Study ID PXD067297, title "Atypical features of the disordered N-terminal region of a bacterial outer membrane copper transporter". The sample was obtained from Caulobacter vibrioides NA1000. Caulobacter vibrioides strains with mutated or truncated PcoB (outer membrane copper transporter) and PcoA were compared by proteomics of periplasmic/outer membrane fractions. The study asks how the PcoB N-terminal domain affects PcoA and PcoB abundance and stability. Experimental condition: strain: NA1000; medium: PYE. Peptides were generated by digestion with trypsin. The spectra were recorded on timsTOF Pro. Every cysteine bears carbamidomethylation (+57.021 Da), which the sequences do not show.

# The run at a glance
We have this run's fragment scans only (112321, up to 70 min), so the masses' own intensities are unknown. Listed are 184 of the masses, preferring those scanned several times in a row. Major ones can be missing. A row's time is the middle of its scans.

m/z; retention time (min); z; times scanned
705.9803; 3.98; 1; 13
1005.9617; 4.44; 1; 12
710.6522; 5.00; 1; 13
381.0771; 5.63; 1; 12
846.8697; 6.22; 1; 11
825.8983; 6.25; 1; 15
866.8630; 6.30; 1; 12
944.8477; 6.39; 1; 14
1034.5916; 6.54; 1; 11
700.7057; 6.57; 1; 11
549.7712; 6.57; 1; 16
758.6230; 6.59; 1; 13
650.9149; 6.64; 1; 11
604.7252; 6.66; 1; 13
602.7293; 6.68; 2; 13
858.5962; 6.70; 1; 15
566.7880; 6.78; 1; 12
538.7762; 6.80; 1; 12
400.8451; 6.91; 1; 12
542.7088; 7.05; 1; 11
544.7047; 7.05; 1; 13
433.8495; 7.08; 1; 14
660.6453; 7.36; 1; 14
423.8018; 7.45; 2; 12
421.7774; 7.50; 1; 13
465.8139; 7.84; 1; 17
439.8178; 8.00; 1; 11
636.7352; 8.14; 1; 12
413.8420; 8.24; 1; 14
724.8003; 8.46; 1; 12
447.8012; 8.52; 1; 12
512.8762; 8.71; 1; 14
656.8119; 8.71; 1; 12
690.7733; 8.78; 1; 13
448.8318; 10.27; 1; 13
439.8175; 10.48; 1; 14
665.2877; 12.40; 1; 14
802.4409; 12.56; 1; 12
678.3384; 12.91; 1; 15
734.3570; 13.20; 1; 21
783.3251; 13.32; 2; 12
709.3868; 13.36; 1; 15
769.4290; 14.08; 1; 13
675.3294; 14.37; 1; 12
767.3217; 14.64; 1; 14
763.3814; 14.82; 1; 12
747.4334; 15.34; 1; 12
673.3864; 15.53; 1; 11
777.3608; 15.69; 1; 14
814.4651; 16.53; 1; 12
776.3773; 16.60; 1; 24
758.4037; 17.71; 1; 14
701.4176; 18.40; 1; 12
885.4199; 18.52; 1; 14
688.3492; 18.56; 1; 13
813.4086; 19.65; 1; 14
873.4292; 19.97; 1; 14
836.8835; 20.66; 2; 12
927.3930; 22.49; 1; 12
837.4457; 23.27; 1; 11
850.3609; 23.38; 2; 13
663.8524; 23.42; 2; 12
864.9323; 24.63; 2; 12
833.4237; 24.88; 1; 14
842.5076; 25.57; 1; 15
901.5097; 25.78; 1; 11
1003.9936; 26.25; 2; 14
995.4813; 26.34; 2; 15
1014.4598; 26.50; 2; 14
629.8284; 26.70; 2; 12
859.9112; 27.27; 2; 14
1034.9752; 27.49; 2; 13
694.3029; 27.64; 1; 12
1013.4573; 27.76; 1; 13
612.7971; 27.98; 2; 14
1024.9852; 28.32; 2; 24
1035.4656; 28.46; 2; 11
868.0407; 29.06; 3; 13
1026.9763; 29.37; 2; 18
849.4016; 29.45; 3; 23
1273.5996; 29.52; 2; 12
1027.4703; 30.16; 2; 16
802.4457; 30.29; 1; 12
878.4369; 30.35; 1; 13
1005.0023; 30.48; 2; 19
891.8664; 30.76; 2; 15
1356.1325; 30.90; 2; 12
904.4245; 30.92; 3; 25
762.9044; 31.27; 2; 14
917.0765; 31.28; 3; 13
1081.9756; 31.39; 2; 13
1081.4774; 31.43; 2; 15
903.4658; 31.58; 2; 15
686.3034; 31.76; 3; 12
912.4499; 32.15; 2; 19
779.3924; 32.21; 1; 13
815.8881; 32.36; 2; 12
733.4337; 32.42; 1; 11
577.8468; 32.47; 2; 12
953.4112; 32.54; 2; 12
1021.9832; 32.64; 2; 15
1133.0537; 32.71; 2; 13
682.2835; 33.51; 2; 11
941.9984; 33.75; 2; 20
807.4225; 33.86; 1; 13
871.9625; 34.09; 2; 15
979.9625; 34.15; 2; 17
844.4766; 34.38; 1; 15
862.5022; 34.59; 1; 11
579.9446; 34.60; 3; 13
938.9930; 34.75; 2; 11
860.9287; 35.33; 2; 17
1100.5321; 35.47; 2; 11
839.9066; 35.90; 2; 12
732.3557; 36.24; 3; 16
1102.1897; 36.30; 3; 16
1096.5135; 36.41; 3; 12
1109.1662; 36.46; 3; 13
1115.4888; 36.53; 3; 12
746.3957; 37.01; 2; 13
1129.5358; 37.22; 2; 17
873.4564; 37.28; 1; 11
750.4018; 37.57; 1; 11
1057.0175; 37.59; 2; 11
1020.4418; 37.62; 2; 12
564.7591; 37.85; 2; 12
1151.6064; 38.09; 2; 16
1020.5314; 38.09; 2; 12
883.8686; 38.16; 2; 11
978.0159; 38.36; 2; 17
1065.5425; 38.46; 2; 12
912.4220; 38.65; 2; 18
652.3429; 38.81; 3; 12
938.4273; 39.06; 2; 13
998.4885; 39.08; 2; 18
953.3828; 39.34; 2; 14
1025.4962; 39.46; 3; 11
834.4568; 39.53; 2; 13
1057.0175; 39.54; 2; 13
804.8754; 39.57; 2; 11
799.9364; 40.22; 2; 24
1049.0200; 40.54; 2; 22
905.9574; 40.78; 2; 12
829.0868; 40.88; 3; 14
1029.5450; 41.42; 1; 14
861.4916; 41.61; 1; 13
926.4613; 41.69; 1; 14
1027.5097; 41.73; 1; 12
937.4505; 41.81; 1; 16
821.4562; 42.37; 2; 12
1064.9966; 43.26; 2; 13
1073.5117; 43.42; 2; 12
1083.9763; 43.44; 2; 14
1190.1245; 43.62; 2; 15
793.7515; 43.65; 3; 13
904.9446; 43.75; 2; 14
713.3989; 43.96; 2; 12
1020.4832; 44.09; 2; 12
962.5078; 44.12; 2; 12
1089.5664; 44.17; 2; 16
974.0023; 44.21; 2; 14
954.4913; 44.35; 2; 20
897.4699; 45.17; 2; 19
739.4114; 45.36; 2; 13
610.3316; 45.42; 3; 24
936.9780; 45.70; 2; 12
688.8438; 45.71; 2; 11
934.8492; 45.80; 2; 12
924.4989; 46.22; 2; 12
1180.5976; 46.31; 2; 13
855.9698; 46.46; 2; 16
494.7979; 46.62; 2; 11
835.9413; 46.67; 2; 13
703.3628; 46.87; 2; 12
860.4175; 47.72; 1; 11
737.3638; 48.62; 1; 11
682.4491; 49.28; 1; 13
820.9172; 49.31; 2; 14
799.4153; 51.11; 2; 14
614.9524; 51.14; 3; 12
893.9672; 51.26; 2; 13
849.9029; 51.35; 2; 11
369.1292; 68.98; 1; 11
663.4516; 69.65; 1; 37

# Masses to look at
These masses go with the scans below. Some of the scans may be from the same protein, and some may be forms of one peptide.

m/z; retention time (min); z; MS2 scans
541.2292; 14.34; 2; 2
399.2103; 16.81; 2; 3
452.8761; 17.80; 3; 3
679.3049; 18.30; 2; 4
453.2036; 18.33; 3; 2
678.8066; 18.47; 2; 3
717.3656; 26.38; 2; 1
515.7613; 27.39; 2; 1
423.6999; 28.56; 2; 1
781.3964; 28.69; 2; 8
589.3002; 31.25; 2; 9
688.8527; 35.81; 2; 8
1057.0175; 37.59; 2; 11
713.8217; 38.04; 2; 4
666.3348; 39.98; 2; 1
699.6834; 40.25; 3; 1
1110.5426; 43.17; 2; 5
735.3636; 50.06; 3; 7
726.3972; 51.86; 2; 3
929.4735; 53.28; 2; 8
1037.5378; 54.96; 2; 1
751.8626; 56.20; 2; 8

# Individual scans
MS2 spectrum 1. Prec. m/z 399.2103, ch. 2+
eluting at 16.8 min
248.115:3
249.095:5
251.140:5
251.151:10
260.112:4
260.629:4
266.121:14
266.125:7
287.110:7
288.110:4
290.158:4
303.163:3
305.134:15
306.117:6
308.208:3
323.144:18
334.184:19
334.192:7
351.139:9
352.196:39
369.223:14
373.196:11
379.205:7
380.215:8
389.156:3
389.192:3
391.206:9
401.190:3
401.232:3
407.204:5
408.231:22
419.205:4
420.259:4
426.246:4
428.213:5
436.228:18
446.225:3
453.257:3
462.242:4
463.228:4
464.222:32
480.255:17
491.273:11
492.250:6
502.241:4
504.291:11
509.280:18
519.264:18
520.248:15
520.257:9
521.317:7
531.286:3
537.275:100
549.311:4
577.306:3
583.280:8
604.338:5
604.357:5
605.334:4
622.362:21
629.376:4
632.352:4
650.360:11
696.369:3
First choice: TLHQGIE
Estimated confidence: secure, 99%
Could also be: none
Peak assignments: {"260.629": "b5-NH3²⁺", "323.144": "int(HQG)", "334.184": "b3-H2O", "352.196": "b3", "379.205": "int(LHQ)", "428.213": "y4-H2O", "436.228": "int(LHQG)", "446.225": "y4", "462.242": "b4-H2O", "463.228": "b4-NH3", "480.255": "b4", "509.280": "a5", "519.264": "b5-H2O", "520.248": "b5-NH3", "537.275": "b5", "583.280": "y5", "622.362": "a6", "632.352": "b6-H2O", "650.360": "b6", "696.369": "y6"}

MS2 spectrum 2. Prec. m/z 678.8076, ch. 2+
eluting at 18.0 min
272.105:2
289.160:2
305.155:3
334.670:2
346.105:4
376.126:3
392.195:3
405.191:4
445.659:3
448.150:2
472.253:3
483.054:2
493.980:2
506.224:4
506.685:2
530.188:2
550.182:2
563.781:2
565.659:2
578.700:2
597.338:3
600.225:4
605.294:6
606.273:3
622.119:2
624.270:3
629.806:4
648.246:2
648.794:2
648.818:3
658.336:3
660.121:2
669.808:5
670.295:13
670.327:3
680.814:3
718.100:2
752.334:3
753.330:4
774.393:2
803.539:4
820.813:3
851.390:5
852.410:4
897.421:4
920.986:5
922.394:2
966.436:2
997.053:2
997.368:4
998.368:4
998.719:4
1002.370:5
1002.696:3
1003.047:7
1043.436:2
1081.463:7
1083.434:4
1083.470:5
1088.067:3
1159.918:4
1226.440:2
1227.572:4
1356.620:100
First choice: FKDDVQYGDNR
Estimated confidence: secure, 99%
Could also be: none
Peak assignments: {"289.160": "y2", "506.224": "b4", "605.294": "b5", "606.273": "y5-H2O", "624.270": "y5", "669.808": "precursor-H2O²⁺", "670.295": "precursor-NH3²⁺", "752.334": "y6", "851.390": "y7", "966.436": "y8", "1081.463": "y9", "1356.620": "precursor"}

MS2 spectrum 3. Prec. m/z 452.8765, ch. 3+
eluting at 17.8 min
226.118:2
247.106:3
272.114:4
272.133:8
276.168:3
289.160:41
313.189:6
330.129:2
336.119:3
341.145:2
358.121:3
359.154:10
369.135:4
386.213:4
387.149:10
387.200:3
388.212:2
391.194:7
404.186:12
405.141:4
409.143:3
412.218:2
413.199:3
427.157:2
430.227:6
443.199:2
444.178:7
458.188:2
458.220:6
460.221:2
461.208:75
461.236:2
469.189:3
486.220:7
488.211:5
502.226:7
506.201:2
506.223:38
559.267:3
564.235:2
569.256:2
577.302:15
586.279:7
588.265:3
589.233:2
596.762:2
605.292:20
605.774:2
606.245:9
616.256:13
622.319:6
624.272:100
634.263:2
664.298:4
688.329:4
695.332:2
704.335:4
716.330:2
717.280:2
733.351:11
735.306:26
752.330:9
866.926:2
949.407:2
The same neutral mass as scan 2, at another charge and at about the same time. Recurring here: scan 2's b4, b5, y2, y5 and y6.
First choice: FKDDVQYGDNR
Estimated confidence: secure, 99%
Could also be: none
Peak assignments: {"272.133": "y2-NH3", "276.168": "b2", "289.160": "y2", "330.129": "int(DDV)", "336.119": "int(YGD)", "359.154": "int(KDD)", "391.194": "b3", "404.186": "y3", "443.199": "y4-H2O", "444.178": "y4-NH3", "458.188": "int(DDVQ)", "458.220": "int(KDDV)", "461.208": "y4", "488.211": "b4-H2O", "506.223": "b4", "588.265": "b5-NH3", "596.762": "y10-NH3²⁺", "605.292": "b5", "624.272": "y5", "716.330": "b6-NH3", "733.351": "b6", "735.306": "y6-NH3", "752.330": "y6", "949.407": "y8-NH3"}

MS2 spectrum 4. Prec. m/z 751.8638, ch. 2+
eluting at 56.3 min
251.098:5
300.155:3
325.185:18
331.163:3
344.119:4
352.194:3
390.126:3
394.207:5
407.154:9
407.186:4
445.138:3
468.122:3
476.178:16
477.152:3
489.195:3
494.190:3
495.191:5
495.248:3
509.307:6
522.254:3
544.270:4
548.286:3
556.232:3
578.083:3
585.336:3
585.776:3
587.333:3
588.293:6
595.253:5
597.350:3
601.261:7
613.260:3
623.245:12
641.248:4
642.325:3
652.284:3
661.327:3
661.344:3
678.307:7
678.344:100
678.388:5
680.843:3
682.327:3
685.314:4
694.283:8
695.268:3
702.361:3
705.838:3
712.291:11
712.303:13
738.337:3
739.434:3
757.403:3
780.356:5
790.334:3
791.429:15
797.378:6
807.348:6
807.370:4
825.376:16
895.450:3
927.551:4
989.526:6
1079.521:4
First choice: DYQSFAIPGVASTF
Estimated confidence: probable, 90%
Could also be: none
Peak assignments: {"325.185": "int(PGVA)", "390.126": "b3-NH3", "407.154": "b3", "476.178": "b4-H2O", "494.190": "b4", "623.245": "b5-H2O", "678.344": "y7", "694.283": "b6-H2O", "695.268": "b6-NH3", "712.291": "b6", "791.429": "y8", "797.378": "a7", "807.370": "b7-H2O", "825.376": "b7"}

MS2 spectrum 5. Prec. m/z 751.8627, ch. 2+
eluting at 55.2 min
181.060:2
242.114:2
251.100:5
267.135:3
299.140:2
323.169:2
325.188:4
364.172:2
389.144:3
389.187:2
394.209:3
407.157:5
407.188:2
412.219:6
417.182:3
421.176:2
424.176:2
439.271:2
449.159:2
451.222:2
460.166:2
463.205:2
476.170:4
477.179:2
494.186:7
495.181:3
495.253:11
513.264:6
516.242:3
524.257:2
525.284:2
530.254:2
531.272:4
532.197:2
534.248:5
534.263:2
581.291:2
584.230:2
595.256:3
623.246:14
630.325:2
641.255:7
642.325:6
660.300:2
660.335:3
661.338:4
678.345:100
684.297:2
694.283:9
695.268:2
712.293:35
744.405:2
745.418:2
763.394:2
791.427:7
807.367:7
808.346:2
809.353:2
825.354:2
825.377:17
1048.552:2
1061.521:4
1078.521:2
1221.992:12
The same precursor as scan 4. Shared peaks include that scan's b3, b4, b6, b7, y7 and y8.
First choice: DYQSFAIPGVASTF
Estimated confidence: secure, 99%
Could also be: none
Peak assignments: {"251.100": "a2", "267.135": "y2", "325.188": "int(PGVA)", "389.144": "b3-H2O", "407.157": "b3", "407.188": "y4-H2O", "412.219": "int(PGVAS)", "494.186": "b4", "513.264": "int(PGVAST)", "581.291": "y6", "623.246": "b5-H2O", "641.255": "b5", "660.335": "y7-H2O", "678.345": "y7", "684.297": "a6", "694.283": "b6-H2O", "695.268": "b6-NH3", "712.293": "b6", "791.427": "y8", "807.367": "b7-H2O", "808.346": "b7-NH3", "825.377": "b7", "1078.521": "b10"}

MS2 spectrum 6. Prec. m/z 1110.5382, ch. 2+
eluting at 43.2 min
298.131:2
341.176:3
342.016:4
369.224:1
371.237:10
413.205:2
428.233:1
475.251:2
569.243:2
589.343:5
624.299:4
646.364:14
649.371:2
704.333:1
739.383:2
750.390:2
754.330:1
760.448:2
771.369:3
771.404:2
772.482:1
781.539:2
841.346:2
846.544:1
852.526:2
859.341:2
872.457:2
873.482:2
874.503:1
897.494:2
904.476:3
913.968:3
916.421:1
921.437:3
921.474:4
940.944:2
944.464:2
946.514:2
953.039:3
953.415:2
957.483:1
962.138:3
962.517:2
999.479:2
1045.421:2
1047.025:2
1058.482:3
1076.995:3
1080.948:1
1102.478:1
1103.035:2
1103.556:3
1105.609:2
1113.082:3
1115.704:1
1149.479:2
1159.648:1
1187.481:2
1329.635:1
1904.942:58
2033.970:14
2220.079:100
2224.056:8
First choice: SVEPPNFGSM(ox)SPTNIGFAPVR
Estimated confidence: secure, 99%
Could also be: none
Peak assignments: {"371.237": "y3", "413.205": "b4", "589.343": "y5", "624.299": "b6", "646.364": "y6", "754.330": "b7-NH3", "771.369": "b7", "873.482": "y8", "944.464": "y18-NH3²⁺", "1045.421": "b10-NH3", "1149.479": "b11", "1904.942": "y18", "2033.970": "y19", "2220.079": "precursor"}

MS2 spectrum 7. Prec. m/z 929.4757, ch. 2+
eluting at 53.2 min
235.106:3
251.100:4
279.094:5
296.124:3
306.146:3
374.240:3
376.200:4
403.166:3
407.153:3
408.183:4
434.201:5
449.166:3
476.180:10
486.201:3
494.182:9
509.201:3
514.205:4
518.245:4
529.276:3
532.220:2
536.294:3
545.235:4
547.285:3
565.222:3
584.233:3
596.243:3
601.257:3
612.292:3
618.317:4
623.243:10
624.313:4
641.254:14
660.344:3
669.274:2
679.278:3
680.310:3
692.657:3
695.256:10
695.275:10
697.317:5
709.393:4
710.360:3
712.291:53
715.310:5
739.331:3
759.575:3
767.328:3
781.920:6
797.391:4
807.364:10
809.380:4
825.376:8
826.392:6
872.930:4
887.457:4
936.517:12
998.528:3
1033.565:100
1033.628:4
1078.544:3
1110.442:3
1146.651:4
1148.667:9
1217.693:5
Against scan 4, the neutral mass is about 355.22 Da heavier. Recurring here: that scan's b3, b4, b6 and b7. Shifted by that mass: scan 4's y7 to 1033.565 (y10 here), y8 to 1146.651 (y11 here).
First choice: DYQSFAIPGVASTFNLK
Estimated confidence: secure, 99%
Could also be: none
Peak assignments: {"235.106": "int(SF)", "251.100": "a2", "279.094": "b2", "306.146": "int(SFA)", "374.240": "y3", "407.153": "b3", "434.201": "int(QSFA)", "476.180": "b4-H2O", "494.182": "b4", "623.243": "b5-H2O", "641.254": "b5", "695.275": "b6-NH3", "709.393": "y6", "712.291": "b6", "781.920": "y15-NH3²⁺", "807.364": "b7-H2O", "825.376": "b7", "936.517": "y9", "1033.565": "y10", "1146.651": "y11", "1217.693": "y12"}

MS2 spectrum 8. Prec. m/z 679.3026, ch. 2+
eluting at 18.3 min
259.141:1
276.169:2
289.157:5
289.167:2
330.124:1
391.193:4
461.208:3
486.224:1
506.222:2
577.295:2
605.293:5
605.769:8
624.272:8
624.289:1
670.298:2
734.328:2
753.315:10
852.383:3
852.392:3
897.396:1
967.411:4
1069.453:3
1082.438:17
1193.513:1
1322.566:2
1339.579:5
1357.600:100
Compared with scan 3, the neutral mass is about 0.98 Da heavier. Shared peaks include scan 3's b2, b3, b4, b5, y2, y4 and y5. Moved by the same mass: scan 3's b6 to 734.328, y6 to 753.315.
First choice: FKDDVQ(deam)YGDNR
Estimated confidence: secure, 99%
Could also be: none
Peak assignments: {"259.141": "b2-NH3", "276.169": "b2", "289.157": "y2", "391.193": "b3", "461.208": "y4", "506.222": "b4", "577.295": "a5", "605.293": "b5", "605.769": "y10²⁺", "624.272": "y5", "670.298": "precursor-H2O²⁺", "734.328": "b6", "753.315": "y6", "852.383": "y7", "897.396": "b7", "967.411": "y8", "1069.453": "b9", "1082.438": "y9", "1193.513": "y10-NH3", "1357.600": "precursor"}

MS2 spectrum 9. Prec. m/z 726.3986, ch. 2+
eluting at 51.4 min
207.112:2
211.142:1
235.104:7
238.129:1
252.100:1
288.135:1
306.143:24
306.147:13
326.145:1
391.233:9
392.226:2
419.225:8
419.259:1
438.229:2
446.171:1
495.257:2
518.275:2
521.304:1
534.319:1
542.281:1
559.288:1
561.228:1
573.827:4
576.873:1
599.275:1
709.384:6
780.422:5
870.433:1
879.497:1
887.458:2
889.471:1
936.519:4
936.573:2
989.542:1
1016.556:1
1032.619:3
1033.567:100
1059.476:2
Compared with scan 7, the neutral mass is about 406.15 Da lighter. Recurring here: scan 7's y6, y9 and y10. Shifted by that mass: that scan's b5 to 235.104 (b2 here), b7 to 419.225 (b4 here).
First choice: SFAIPGVASTFNLK
Estimated confidence: secure, 99%
Could also be: none
Peak assignments: {"207.112": "a2", "211.142": "int(IP)", "235.104": "b2", "288.135": "b3-H2O", "306.147": "b3", "391.233": "a4", "419.225": "b4", "521.304": "y4", "573.827": "y11²⁺", "709.384": "y6", "780.422": "y7", "879.497": "y8", "936.519": "y9", "1016.556": "y10-NH3", "1033.567": "y10"}

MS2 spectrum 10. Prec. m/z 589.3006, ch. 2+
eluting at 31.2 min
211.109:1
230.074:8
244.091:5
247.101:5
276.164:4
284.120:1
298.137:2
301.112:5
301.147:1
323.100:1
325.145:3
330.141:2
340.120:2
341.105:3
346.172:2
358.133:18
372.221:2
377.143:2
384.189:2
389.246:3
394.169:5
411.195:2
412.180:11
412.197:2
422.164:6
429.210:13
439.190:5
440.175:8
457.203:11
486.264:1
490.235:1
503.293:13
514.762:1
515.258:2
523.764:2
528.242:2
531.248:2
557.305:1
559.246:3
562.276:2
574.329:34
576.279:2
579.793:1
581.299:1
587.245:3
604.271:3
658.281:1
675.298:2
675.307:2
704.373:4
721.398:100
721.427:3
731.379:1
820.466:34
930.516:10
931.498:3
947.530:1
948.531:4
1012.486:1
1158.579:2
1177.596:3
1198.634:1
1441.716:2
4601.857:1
First choice: GGDQVFANLTR
Estimated confidence: secure, 99%
Could also be: none
Peak assignments: {"230.074": "b3", "244.091": "int(DQ)", "276.164": "y2", "301.112": "int(GDQ)", "330.141": "a4", "340.120": "b4-H2O", "341.105": "b4-NH3", "358.133": "b4", "372.221": "y3-NH3", "389.246": "y3", "429.210": "a5", "439.190": "b5-H2O", "440.175": "b5-NH3", "457.203": "b5", "486.264": "y4-NH3", "503.293": "y4", "523.764": "y9-NH3²⁺", "557.305": "y5-NH3", "574.329": "y5", "576.279": "a6", "587.245": "b6-NH3", "604.271": "b6", "658.281": "b7-NH3", "675.307": "b7", "704.373": "y6-NH3", "721.398": "y6", "820.466": "y7", "930.516": "y8-H2O", "931.498": "y8-NH3", "948.531": "y8", "1177.596": "precursor"}

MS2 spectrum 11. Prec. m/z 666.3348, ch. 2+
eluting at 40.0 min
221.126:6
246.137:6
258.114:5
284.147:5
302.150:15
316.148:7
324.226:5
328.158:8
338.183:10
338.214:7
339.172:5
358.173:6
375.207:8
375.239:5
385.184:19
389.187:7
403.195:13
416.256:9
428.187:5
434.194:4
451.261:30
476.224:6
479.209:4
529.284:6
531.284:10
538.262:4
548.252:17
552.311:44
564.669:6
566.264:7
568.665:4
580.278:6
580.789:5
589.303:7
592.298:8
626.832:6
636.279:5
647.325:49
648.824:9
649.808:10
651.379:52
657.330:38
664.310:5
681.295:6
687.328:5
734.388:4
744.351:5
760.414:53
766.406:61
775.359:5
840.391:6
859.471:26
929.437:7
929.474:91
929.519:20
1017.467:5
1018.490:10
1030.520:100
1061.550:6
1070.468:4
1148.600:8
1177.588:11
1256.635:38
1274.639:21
First choice: GPFTYDVTLYR
Estimated confidence: secure, 99%
Could also be: none
Peak assignments: {"302.150": "b3", "316.148": "int(DVT)", "338.183": "y2", "385.184": "b4-H2O", "403.195": "b4", "451.261": "y3", "538.262": "a5", "548.252": "b5-H2O", "552.311": "y4", "566.264": "b5", "580.789": "y9-NH3²⁺", "589.303": "y9²⁺", "651.379": "y5", "657.330": "precursor-H2O²⁺", "681.295": "b6", "766.406": "y6", "929.474": "y7", "1030.520": "y8", "1177.588": "y9", "1256.635": "y10-H2O", "1274.639": "y10"}

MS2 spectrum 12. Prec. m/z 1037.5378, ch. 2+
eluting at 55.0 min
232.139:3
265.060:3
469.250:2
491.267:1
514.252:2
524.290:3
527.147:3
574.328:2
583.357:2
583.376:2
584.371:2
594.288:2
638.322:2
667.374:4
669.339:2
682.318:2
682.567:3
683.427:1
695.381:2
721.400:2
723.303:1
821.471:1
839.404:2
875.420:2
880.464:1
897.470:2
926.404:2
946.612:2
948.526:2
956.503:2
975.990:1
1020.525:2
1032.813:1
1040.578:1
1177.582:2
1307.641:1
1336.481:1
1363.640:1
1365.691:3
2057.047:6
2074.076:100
Relative to scan 10, this peptide measures about 896.47 Da heavier. The peaks in common include that scan's y5, y6 and y8.
First choice: IGLLWQGEGGDQVFANLTR
Estimated confidence: probable, 90%
Could also be: none
Peak assignments: {"574.328": "y5", "583.357": "b5", "682.318": "y13²⁺", "721.400": "y6", "839.404": "y15²⁺", "880.464": "b8-NH3", "897.470": "b8", "948.526": "y8", "1177.582": "y11", "1363.640": "y13"}

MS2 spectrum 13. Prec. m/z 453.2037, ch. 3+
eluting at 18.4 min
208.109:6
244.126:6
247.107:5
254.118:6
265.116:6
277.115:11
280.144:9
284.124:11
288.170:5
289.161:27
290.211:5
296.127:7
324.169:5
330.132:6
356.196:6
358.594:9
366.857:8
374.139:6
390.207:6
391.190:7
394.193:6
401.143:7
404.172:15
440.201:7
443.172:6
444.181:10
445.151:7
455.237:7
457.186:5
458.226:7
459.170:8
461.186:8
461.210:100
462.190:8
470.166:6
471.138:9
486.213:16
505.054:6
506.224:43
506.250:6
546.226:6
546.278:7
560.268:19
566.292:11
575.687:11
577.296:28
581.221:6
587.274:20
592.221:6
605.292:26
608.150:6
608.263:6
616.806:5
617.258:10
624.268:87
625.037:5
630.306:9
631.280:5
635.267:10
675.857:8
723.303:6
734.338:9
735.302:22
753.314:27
Same neutral mass as scan 8, at another charge and at about the same time. The peaks in common include that scan's b4, b5, b6, y2, y4, y5 and y6.
First choice: FKDDVQ(deam)YGDNR
Estimated confidence: secure, 99%
Could also be: none
Peak assignments: {"289.161": "y2", "440.201": "b7-H2O²⁺", "444.181": "y4-NH3", "458.226": "int(KDDV)", "459.170": "int(DDVQ(deam))", "461.210": "y4", "506.224": "b4", "577.296": "a5", "587.274": "b5-H2O", "605.292": "b5", "624.268": "y5", "734.338": "b6", "735.302": "y6-H2O", "753.314": "y6"}

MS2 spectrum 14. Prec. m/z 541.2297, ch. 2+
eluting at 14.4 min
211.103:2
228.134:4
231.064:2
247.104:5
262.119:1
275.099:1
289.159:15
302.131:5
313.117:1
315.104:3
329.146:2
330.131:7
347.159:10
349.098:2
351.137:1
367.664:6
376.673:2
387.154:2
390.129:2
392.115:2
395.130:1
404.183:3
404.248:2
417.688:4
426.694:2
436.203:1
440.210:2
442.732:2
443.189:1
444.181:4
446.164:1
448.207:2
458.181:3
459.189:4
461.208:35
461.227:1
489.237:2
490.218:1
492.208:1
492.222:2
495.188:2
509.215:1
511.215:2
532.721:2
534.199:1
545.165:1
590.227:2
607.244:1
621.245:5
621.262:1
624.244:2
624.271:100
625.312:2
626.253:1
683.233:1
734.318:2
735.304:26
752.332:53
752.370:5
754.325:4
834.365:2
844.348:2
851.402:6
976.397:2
Compared with scan 2, the neutral mass is about 275.16 Da lighter. The peaks in common include that scan's y2, y5, y6 and y7. Moved by the same mass: that scan's b4 to 231.064 (b2 here), b5 to 330.131 (b3 here).
First choice: DDVQYGDNR
Estimated confidence: secure, 99%
Could also be: none
Peak assignments: {"228.134": "int(VQ)", "231.064": "b2", "289.159": "y2", "302.131": "a3", "330.131": "b3", "367.664": "y6-H2O²⁺", "376.673": "y6²⁺", "404.183": "y3", "417.688": "y7-NH3²⁺", "444.181": "y4-NH3", "458.181": "b4", "461.208": "y4", "532.721": "precursor-NH3²⁺", "607.244": "y5-NH3", "621.245": "b5", "624.271": "y5", "734.318": "y6-H2O", "735.304": "y6-NH3", "752.332": "y6", "834.365": "y7-NH3", "851.402": "y7"}

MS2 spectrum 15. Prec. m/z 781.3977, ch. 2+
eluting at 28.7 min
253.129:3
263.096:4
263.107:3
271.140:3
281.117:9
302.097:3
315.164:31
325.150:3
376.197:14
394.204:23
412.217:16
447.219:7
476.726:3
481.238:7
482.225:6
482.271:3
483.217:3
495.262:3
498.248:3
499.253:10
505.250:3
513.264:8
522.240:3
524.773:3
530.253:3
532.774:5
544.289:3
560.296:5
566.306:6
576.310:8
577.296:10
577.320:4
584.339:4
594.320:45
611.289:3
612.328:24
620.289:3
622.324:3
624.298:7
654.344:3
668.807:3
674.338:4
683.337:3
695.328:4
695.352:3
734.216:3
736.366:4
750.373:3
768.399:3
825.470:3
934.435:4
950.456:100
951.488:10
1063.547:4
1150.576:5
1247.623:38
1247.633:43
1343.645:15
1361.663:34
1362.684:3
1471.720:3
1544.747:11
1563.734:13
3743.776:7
First choice: TVNPSIPASTFNADK
Estimated confidence: secure, 99%
Could also be: none
Peak assignments: {"315.164": "b3", "394.204": "b4-H2O", "412.217": "b4", "447.219": "y4", "481.238": "b5-H2O", "482.225": "b5-NH3", "499.253": "b5", "584.339": "a6", "594.320": "b6-H2O", "612.328": "b6", "695.328": "y6", "950.456": "y9", "951.488": "b10-NH3", "1063.547": "y10", "1150.576": "y11", "1247.623": "y12", "1343.645": "y13-H2O", "1361.663": "y13"}

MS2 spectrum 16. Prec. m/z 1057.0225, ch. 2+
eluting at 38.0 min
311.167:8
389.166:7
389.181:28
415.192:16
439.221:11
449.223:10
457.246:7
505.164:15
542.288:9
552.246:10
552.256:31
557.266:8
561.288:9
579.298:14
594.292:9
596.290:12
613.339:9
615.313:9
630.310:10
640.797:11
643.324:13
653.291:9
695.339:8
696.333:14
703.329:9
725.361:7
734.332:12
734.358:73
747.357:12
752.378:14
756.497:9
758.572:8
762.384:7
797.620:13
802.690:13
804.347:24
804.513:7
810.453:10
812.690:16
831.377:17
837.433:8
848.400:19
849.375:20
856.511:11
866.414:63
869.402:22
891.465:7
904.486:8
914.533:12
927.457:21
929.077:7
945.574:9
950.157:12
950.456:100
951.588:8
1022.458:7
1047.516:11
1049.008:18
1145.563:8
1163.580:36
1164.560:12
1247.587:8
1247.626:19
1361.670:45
Relative to scan 15, this peptide measures about 551.25 Da heavier. Shared peaks include that scan's y6, y9, y12 and y13. Moved by the same mass: scan 15's b3 to 866.414 (b7 here), b6 to 1163.580 (b10 here).
First choice: M(ox)LQYTVNPSIPASTFNADK
Estimated confidence: probable, 90%
Could also be: none
Peak assignments: {"389.181": "b3", "552.246": "b4", "594.292": "y5", "615.313": "y12-H2O²⁺", "653.291": "b5", "695.339": "y6", "734.358": "b6-H2O", "752.378": "b6", "848.400": "b7-H2O", "849.375": "b7-NH3", "866.414": "b7", "950.456": "y9", "1145.563": "b10-H2O", "1163.580": "b10", "1247.626": "y12", "1361.670": "y13"}

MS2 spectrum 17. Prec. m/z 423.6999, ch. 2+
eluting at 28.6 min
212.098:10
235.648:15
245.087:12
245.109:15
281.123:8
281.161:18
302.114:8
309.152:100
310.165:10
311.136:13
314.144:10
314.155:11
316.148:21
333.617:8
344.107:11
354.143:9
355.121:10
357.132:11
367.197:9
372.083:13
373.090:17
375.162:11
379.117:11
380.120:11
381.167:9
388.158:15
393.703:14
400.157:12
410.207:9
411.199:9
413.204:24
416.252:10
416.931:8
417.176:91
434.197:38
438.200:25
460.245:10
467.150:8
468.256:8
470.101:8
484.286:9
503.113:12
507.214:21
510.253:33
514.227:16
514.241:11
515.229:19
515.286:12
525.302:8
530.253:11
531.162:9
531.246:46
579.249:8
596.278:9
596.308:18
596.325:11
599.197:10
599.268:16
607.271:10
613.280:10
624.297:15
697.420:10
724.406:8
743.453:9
First choice: SVEPPNFG
Estimated confidence: probable, 90%
Could also be: none
Peak assignments: {"309.152": "int(PPN)", "316.148": "b3", "413.204": "b4", "417.176": "y4-NH3", "434.197": "y4", "510.253": "b5", "514.227": "y5-NH3", "531.246": "y5", "607.271": "b6-NH3", "624.297": "b6"}

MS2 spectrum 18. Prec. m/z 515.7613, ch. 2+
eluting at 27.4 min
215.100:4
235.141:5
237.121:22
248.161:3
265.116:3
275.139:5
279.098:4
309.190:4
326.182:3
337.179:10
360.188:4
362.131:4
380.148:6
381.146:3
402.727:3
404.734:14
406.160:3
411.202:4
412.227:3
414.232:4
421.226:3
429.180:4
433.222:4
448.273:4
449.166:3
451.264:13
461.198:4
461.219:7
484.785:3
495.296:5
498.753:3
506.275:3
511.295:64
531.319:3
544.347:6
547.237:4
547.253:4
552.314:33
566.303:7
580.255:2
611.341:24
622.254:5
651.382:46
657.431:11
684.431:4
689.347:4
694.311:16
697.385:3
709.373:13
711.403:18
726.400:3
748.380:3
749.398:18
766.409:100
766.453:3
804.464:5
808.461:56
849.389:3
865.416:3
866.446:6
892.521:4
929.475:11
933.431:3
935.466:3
Relative to scan 11, this peptide measures about 301.15 Da lighter. The peaks in common include that scan's y3, y4, y5, y6 and y7. Moved by the same mass: that scan's b5 to 265.116 (b2 here), b6 to 380.148 (b3 here).
First choice: TYDVTLYR
Estimated confidence: secure, 98%
Could also be: none
Peak assignments: {"237.121": "a2", "265.116": "b2", "279.098": "int(YD)", "362.131": "b3-H2O", "380.148": "b3", "451.264": "y3", "461.198": "b4-H2O", "552.314": "y4", "580.255": "b5", "651.382": "y5", "749.398": "y6-NH3", "766.409": "y6", "929.475": "y7"}

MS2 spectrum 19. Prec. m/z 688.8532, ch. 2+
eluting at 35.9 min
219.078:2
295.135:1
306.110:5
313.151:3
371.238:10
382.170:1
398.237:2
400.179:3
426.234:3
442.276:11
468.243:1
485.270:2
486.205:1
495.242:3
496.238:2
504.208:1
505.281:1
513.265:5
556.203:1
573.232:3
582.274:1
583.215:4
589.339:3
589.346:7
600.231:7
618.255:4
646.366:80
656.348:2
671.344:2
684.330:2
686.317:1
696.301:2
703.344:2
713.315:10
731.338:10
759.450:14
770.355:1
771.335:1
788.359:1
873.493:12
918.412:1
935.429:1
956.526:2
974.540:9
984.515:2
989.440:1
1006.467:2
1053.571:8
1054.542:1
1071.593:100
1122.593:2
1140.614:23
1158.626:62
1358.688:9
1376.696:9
Relative to scan 6, the neutral mass is about 843.37 Da lighter. Recurring here: that scan's y3, y5, y6 and y8. Moved by the same mass: that scan's b11 to 306.110 (b3 here).
First choice: SMSPTNIGFAPVR
Estimated confidence: secure, 99%
Could also be: none
Peak assignments: {"219.078": "b2", "306.110": "b3", "313.151": "int(PTN)", "371.238": "y3", "400.179": "int(SPTN)", "426.234": "int(PTNI)", "442.276": "y4", "486.205": "b5-H2O", "504.208": "b5", "589.346": "y5", "618.255": "b6", "646.366": "y6", "703.344": "a7", "731.338": "b7", "759.450": "y7", "770.355": "b8-H2O", "771.335": "b8-NH3", "788.359": "b8", "873.493": "y8", "935.429": "b9", "956.526": "y9-H2O", "974.540": "y9", "989.440": "b10-NH3", "1006.467": "b10", "1071.593": "y10", "1140.614": "y11-H2O", "1158.626": "y11", "1376.696": "precursor"}

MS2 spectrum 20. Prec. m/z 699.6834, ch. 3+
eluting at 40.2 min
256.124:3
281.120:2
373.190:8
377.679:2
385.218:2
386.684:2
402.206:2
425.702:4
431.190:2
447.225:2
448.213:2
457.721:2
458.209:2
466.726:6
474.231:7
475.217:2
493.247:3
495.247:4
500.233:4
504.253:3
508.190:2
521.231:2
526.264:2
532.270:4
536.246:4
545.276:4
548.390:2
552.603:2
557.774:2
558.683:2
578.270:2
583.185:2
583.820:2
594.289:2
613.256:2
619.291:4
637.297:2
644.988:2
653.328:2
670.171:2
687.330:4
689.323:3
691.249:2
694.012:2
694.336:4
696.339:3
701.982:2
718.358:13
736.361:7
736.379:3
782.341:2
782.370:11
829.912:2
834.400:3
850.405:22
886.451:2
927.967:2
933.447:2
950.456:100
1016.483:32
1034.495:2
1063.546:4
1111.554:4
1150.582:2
Against scan 16, the neutral mass is about 16.00 Da lighter. Shared peaks include that scan's y5 and y9. Shifted by that mass: scan 16's b4 to 536.246, b5 to 637.297, b6 to 736.361, b7 to 850.405.
First choice: MLQYTVNPSIPASTFNADK
Estimated confidence: secure, 99%
Could also be: none
Peak assignments: {"373.190": "b3", "447.225": "y4", "466.726": "y9-H2O²⁺", "532.270": "y10²⁺", "536.246": "b4", "594.289": "y5", "619.291": "b5-H2O", "637.297": "b5", "694.012": "precursor-NH3³⁺", "718.358": "b6-H2O", "736.361": "b6", "782.370": "y7", "850.405": "b7", "933.447": "y9-NH3", "950.456": "y9", "1016.483": "b9-H2O", "1034.495": "b9", "1063.546": "y10", "1150.582": "y11"}

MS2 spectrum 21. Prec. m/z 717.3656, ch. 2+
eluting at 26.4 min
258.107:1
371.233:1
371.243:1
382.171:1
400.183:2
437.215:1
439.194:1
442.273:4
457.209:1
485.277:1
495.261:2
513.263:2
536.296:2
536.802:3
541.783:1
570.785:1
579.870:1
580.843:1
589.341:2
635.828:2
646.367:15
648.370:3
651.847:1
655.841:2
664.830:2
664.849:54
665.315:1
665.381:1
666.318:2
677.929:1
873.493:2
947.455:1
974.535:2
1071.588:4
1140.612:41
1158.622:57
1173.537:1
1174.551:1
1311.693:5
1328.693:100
Compared with scan 19, the neutral mass is about 57.02 Da heavier. The peaks in common include that scan's y3, y4, y5, y6, y8, y9, y10 and y11.
First choice: GSMSPTNIGFAPVR
Estimated confidence: secure, 99%
Could also be: none
Peak assignments: {"371.243": "y3", "400.183": "int(SPTN)", "442.273": "y4", "536.296": "y10²⁺", "589.341": "y5", "646.367": "y6", "873.493": "y8", "974.535": "y9", "1071.588": "y10", "1140.612": "y11-H2O", "1158.622": "y11"}

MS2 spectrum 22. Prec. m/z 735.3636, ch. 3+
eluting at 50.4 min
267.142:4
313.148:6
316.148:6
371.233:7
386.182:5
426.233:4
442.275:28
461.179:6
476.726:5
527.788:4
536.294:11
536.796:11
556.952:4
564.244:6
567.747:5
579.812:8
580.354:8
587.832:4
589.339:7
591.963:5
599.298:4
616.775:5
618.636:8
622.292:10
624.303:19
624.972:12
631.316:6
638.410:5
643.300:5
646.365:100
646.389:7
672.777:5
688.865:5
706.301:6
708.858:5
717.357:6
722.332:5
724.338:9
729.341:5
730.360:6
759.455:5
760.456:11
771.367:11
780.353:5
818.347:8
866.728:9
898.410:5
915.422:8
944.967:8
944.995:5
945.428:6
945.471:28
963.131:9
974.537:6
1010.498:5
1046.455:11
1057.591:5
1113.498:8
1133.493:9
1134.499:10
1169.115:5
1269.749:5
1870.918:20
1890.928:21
Relative to scan 6, this peptide measures about 15.99 Da lighter. Recurring here: that scan's b6, b7, y3, y5 and y6. Shifted by that mass: that scan's b11 to 1133.493.
First choice: SVEPPNFGSMSPTNIGFAPVR
Estimated confidence: secure, 99%
Could also be: none
Peak assignments: {"313.148": "int(PTN)", "316.148": "b3", "371.233": "y3", "426.233": "int(PTNI)", "442.275": "y4", "527.788": "y10-NH3²⁺", "536.294": "y10²⁺", "536.796": "y10²⁺ isotope", "579.812": "y11²⁺", "589.339": "y5", "624.303": "b6", "646.365": "y6", "688.865": "y13²⁺", "708.858": "y14-NH3²⁺", "717.357": "y14²⁺", "759.455": "y7", "771.367": "b7", "898.410": "b9-NH3", "915.422": "b9", "944.967": "y18²⁺", "974.537": "y9", "1046.455": "b10", "1133.493": "b11", "1134.499": "b11 isotope", "1870.918": "y18-H2O"}

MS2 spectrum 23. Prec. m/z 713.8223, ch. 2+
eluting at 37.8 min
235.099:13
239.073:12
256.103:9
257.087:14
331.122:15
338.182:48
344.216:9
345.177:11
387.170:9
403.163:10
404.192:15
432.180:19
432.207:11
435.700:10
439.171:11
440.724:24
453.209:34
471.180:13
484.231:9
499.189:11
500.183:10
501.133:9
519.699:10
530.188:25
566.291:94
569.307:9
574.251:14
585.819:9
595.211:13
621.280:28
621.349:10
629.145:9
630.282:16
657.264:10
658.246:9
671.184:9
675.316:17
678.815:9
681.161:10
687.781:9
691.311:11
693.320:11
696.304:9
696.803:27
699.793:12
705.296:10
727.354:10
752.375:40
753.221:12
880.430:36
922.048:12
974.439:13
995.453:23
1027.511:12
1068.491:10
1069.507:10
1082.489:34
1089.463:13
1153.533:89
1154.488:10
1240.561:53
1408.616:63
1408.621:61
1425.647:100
First choice: WSASDQWIDYR
Estimated confidence: secure, 99%
Could also be: none
Peak assignments: {"256.103": "b2-H2O", "331.122": "int(SDQ)", "338.182": "y2", "432.207": "y6-NH3²⁺", "440.724": "y6²⁺", "453.209": "y3", "566.291": "y4", "657.264": "b6-H2O", "658.246": "b6-NH3", "752.375": "y5", "880.430": "y6", "974.439": "b8", "995.453": "y7", "1082.489": "y8", "1089.463": "b9", "1153.533": "y9", "1240.561": "y10"}

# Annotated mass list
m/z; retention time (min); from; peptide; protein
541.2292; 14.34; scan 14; DDVQYGDNR; TonB dependent receptor (A0A0H3CDK2)
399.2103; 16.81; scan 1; TLHQGIE; TonB dependent receptor (A0A0H3CDK2)
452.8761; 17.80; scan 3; FKDDVQYGDNR; TonB dependent receptor (A0A0H3CDK2)
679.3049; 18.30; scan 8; FKDDVQ(deam)YGDNR; TonB dependent receptor (A0A0H3CDK2)
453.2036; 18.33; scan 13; FKDDVQ(deam)YGDNR; TonB dependent receptor (A0A0H3CDK2)
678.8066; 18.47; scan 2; FKDDVQYGDNR; TonB dependent receptor (A0A0H3CDK2)
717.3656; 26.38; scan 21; GSMSPTNIGFAPVR; TonB dependent receptor (A0A0H3CDK2)
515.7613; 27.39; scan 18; TYDVTLYR; TonB dependent receptor (A0A0H3CDK2)
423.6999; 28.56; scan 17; SVEPPNFG; TonB dependent receptor (A0A0H3CDK2)
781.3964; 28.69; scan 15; TVNPSIPASTFNADK; TonB dependent receptor (A0A0H3CDK2)
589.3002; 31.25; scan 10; GGDQVFANLTR; TonB dependent receptor (A0A0H3CDK2)
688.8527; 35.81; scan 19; SMSPTNIGFAPVR; TonB dependent receptor (A0A0H3CDK2)
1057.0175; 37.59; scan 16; M(ox)LQYTVNPSIPASTFNADK; TonB dependent receptor (A0A0H3CDK2)
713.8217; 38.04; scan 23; WSASDQWIDYR; TonB dependent receptor (A0A0H3CDK2)
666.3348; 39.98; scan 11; GPFTYDVTLYR; TonB dependent receptor (A0A0H3CDK2)
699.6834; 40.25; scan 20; MLQYTVNPSIPASTFNADK; TonB dependent receptor (A0A0H3CDK2)
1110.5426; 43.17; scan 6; SVEPPNFGSM(ox)SPTNIGFAPVR; TonB dependent receptor (A0A0H3CDK2)
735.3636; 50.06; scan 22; SVEPPNFGSMSPTNIGFAPVR; TonB dependent receptor (A0A0H3CDK2)
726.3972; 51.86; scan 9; SFAIPGVASTFNLK; TonB dependent receptor (A0A0H3CDK2)
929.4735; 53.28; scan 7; DYQSFAIPGVASTFNLK; TonB dependent receptor (A0A0H3CDK2)
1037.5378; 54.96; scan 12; IGLLWQGEGGDQVFANLTR; TonB dependent receptor (A0A0H3CDK2)
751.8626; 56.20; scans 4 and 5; DYQSFAIPGVASTF; TonB dependent receptor (A0A0H3CDK2)

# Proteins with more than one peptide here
- Scans 1, 2, 3, 4, 5, 6, 7, 8, 9, 10, 11, 12, 13, 14, 15, 16, 17, 18, 19, 20, 21, 22 and 23: 17 peptides of TonB dependent receptor (CCNA_03615, A0A0H3CDK2). These scans cover residues 418-434, 446-485, 501-511, 518-543, 567-577 and 606-616 of its 686 residues.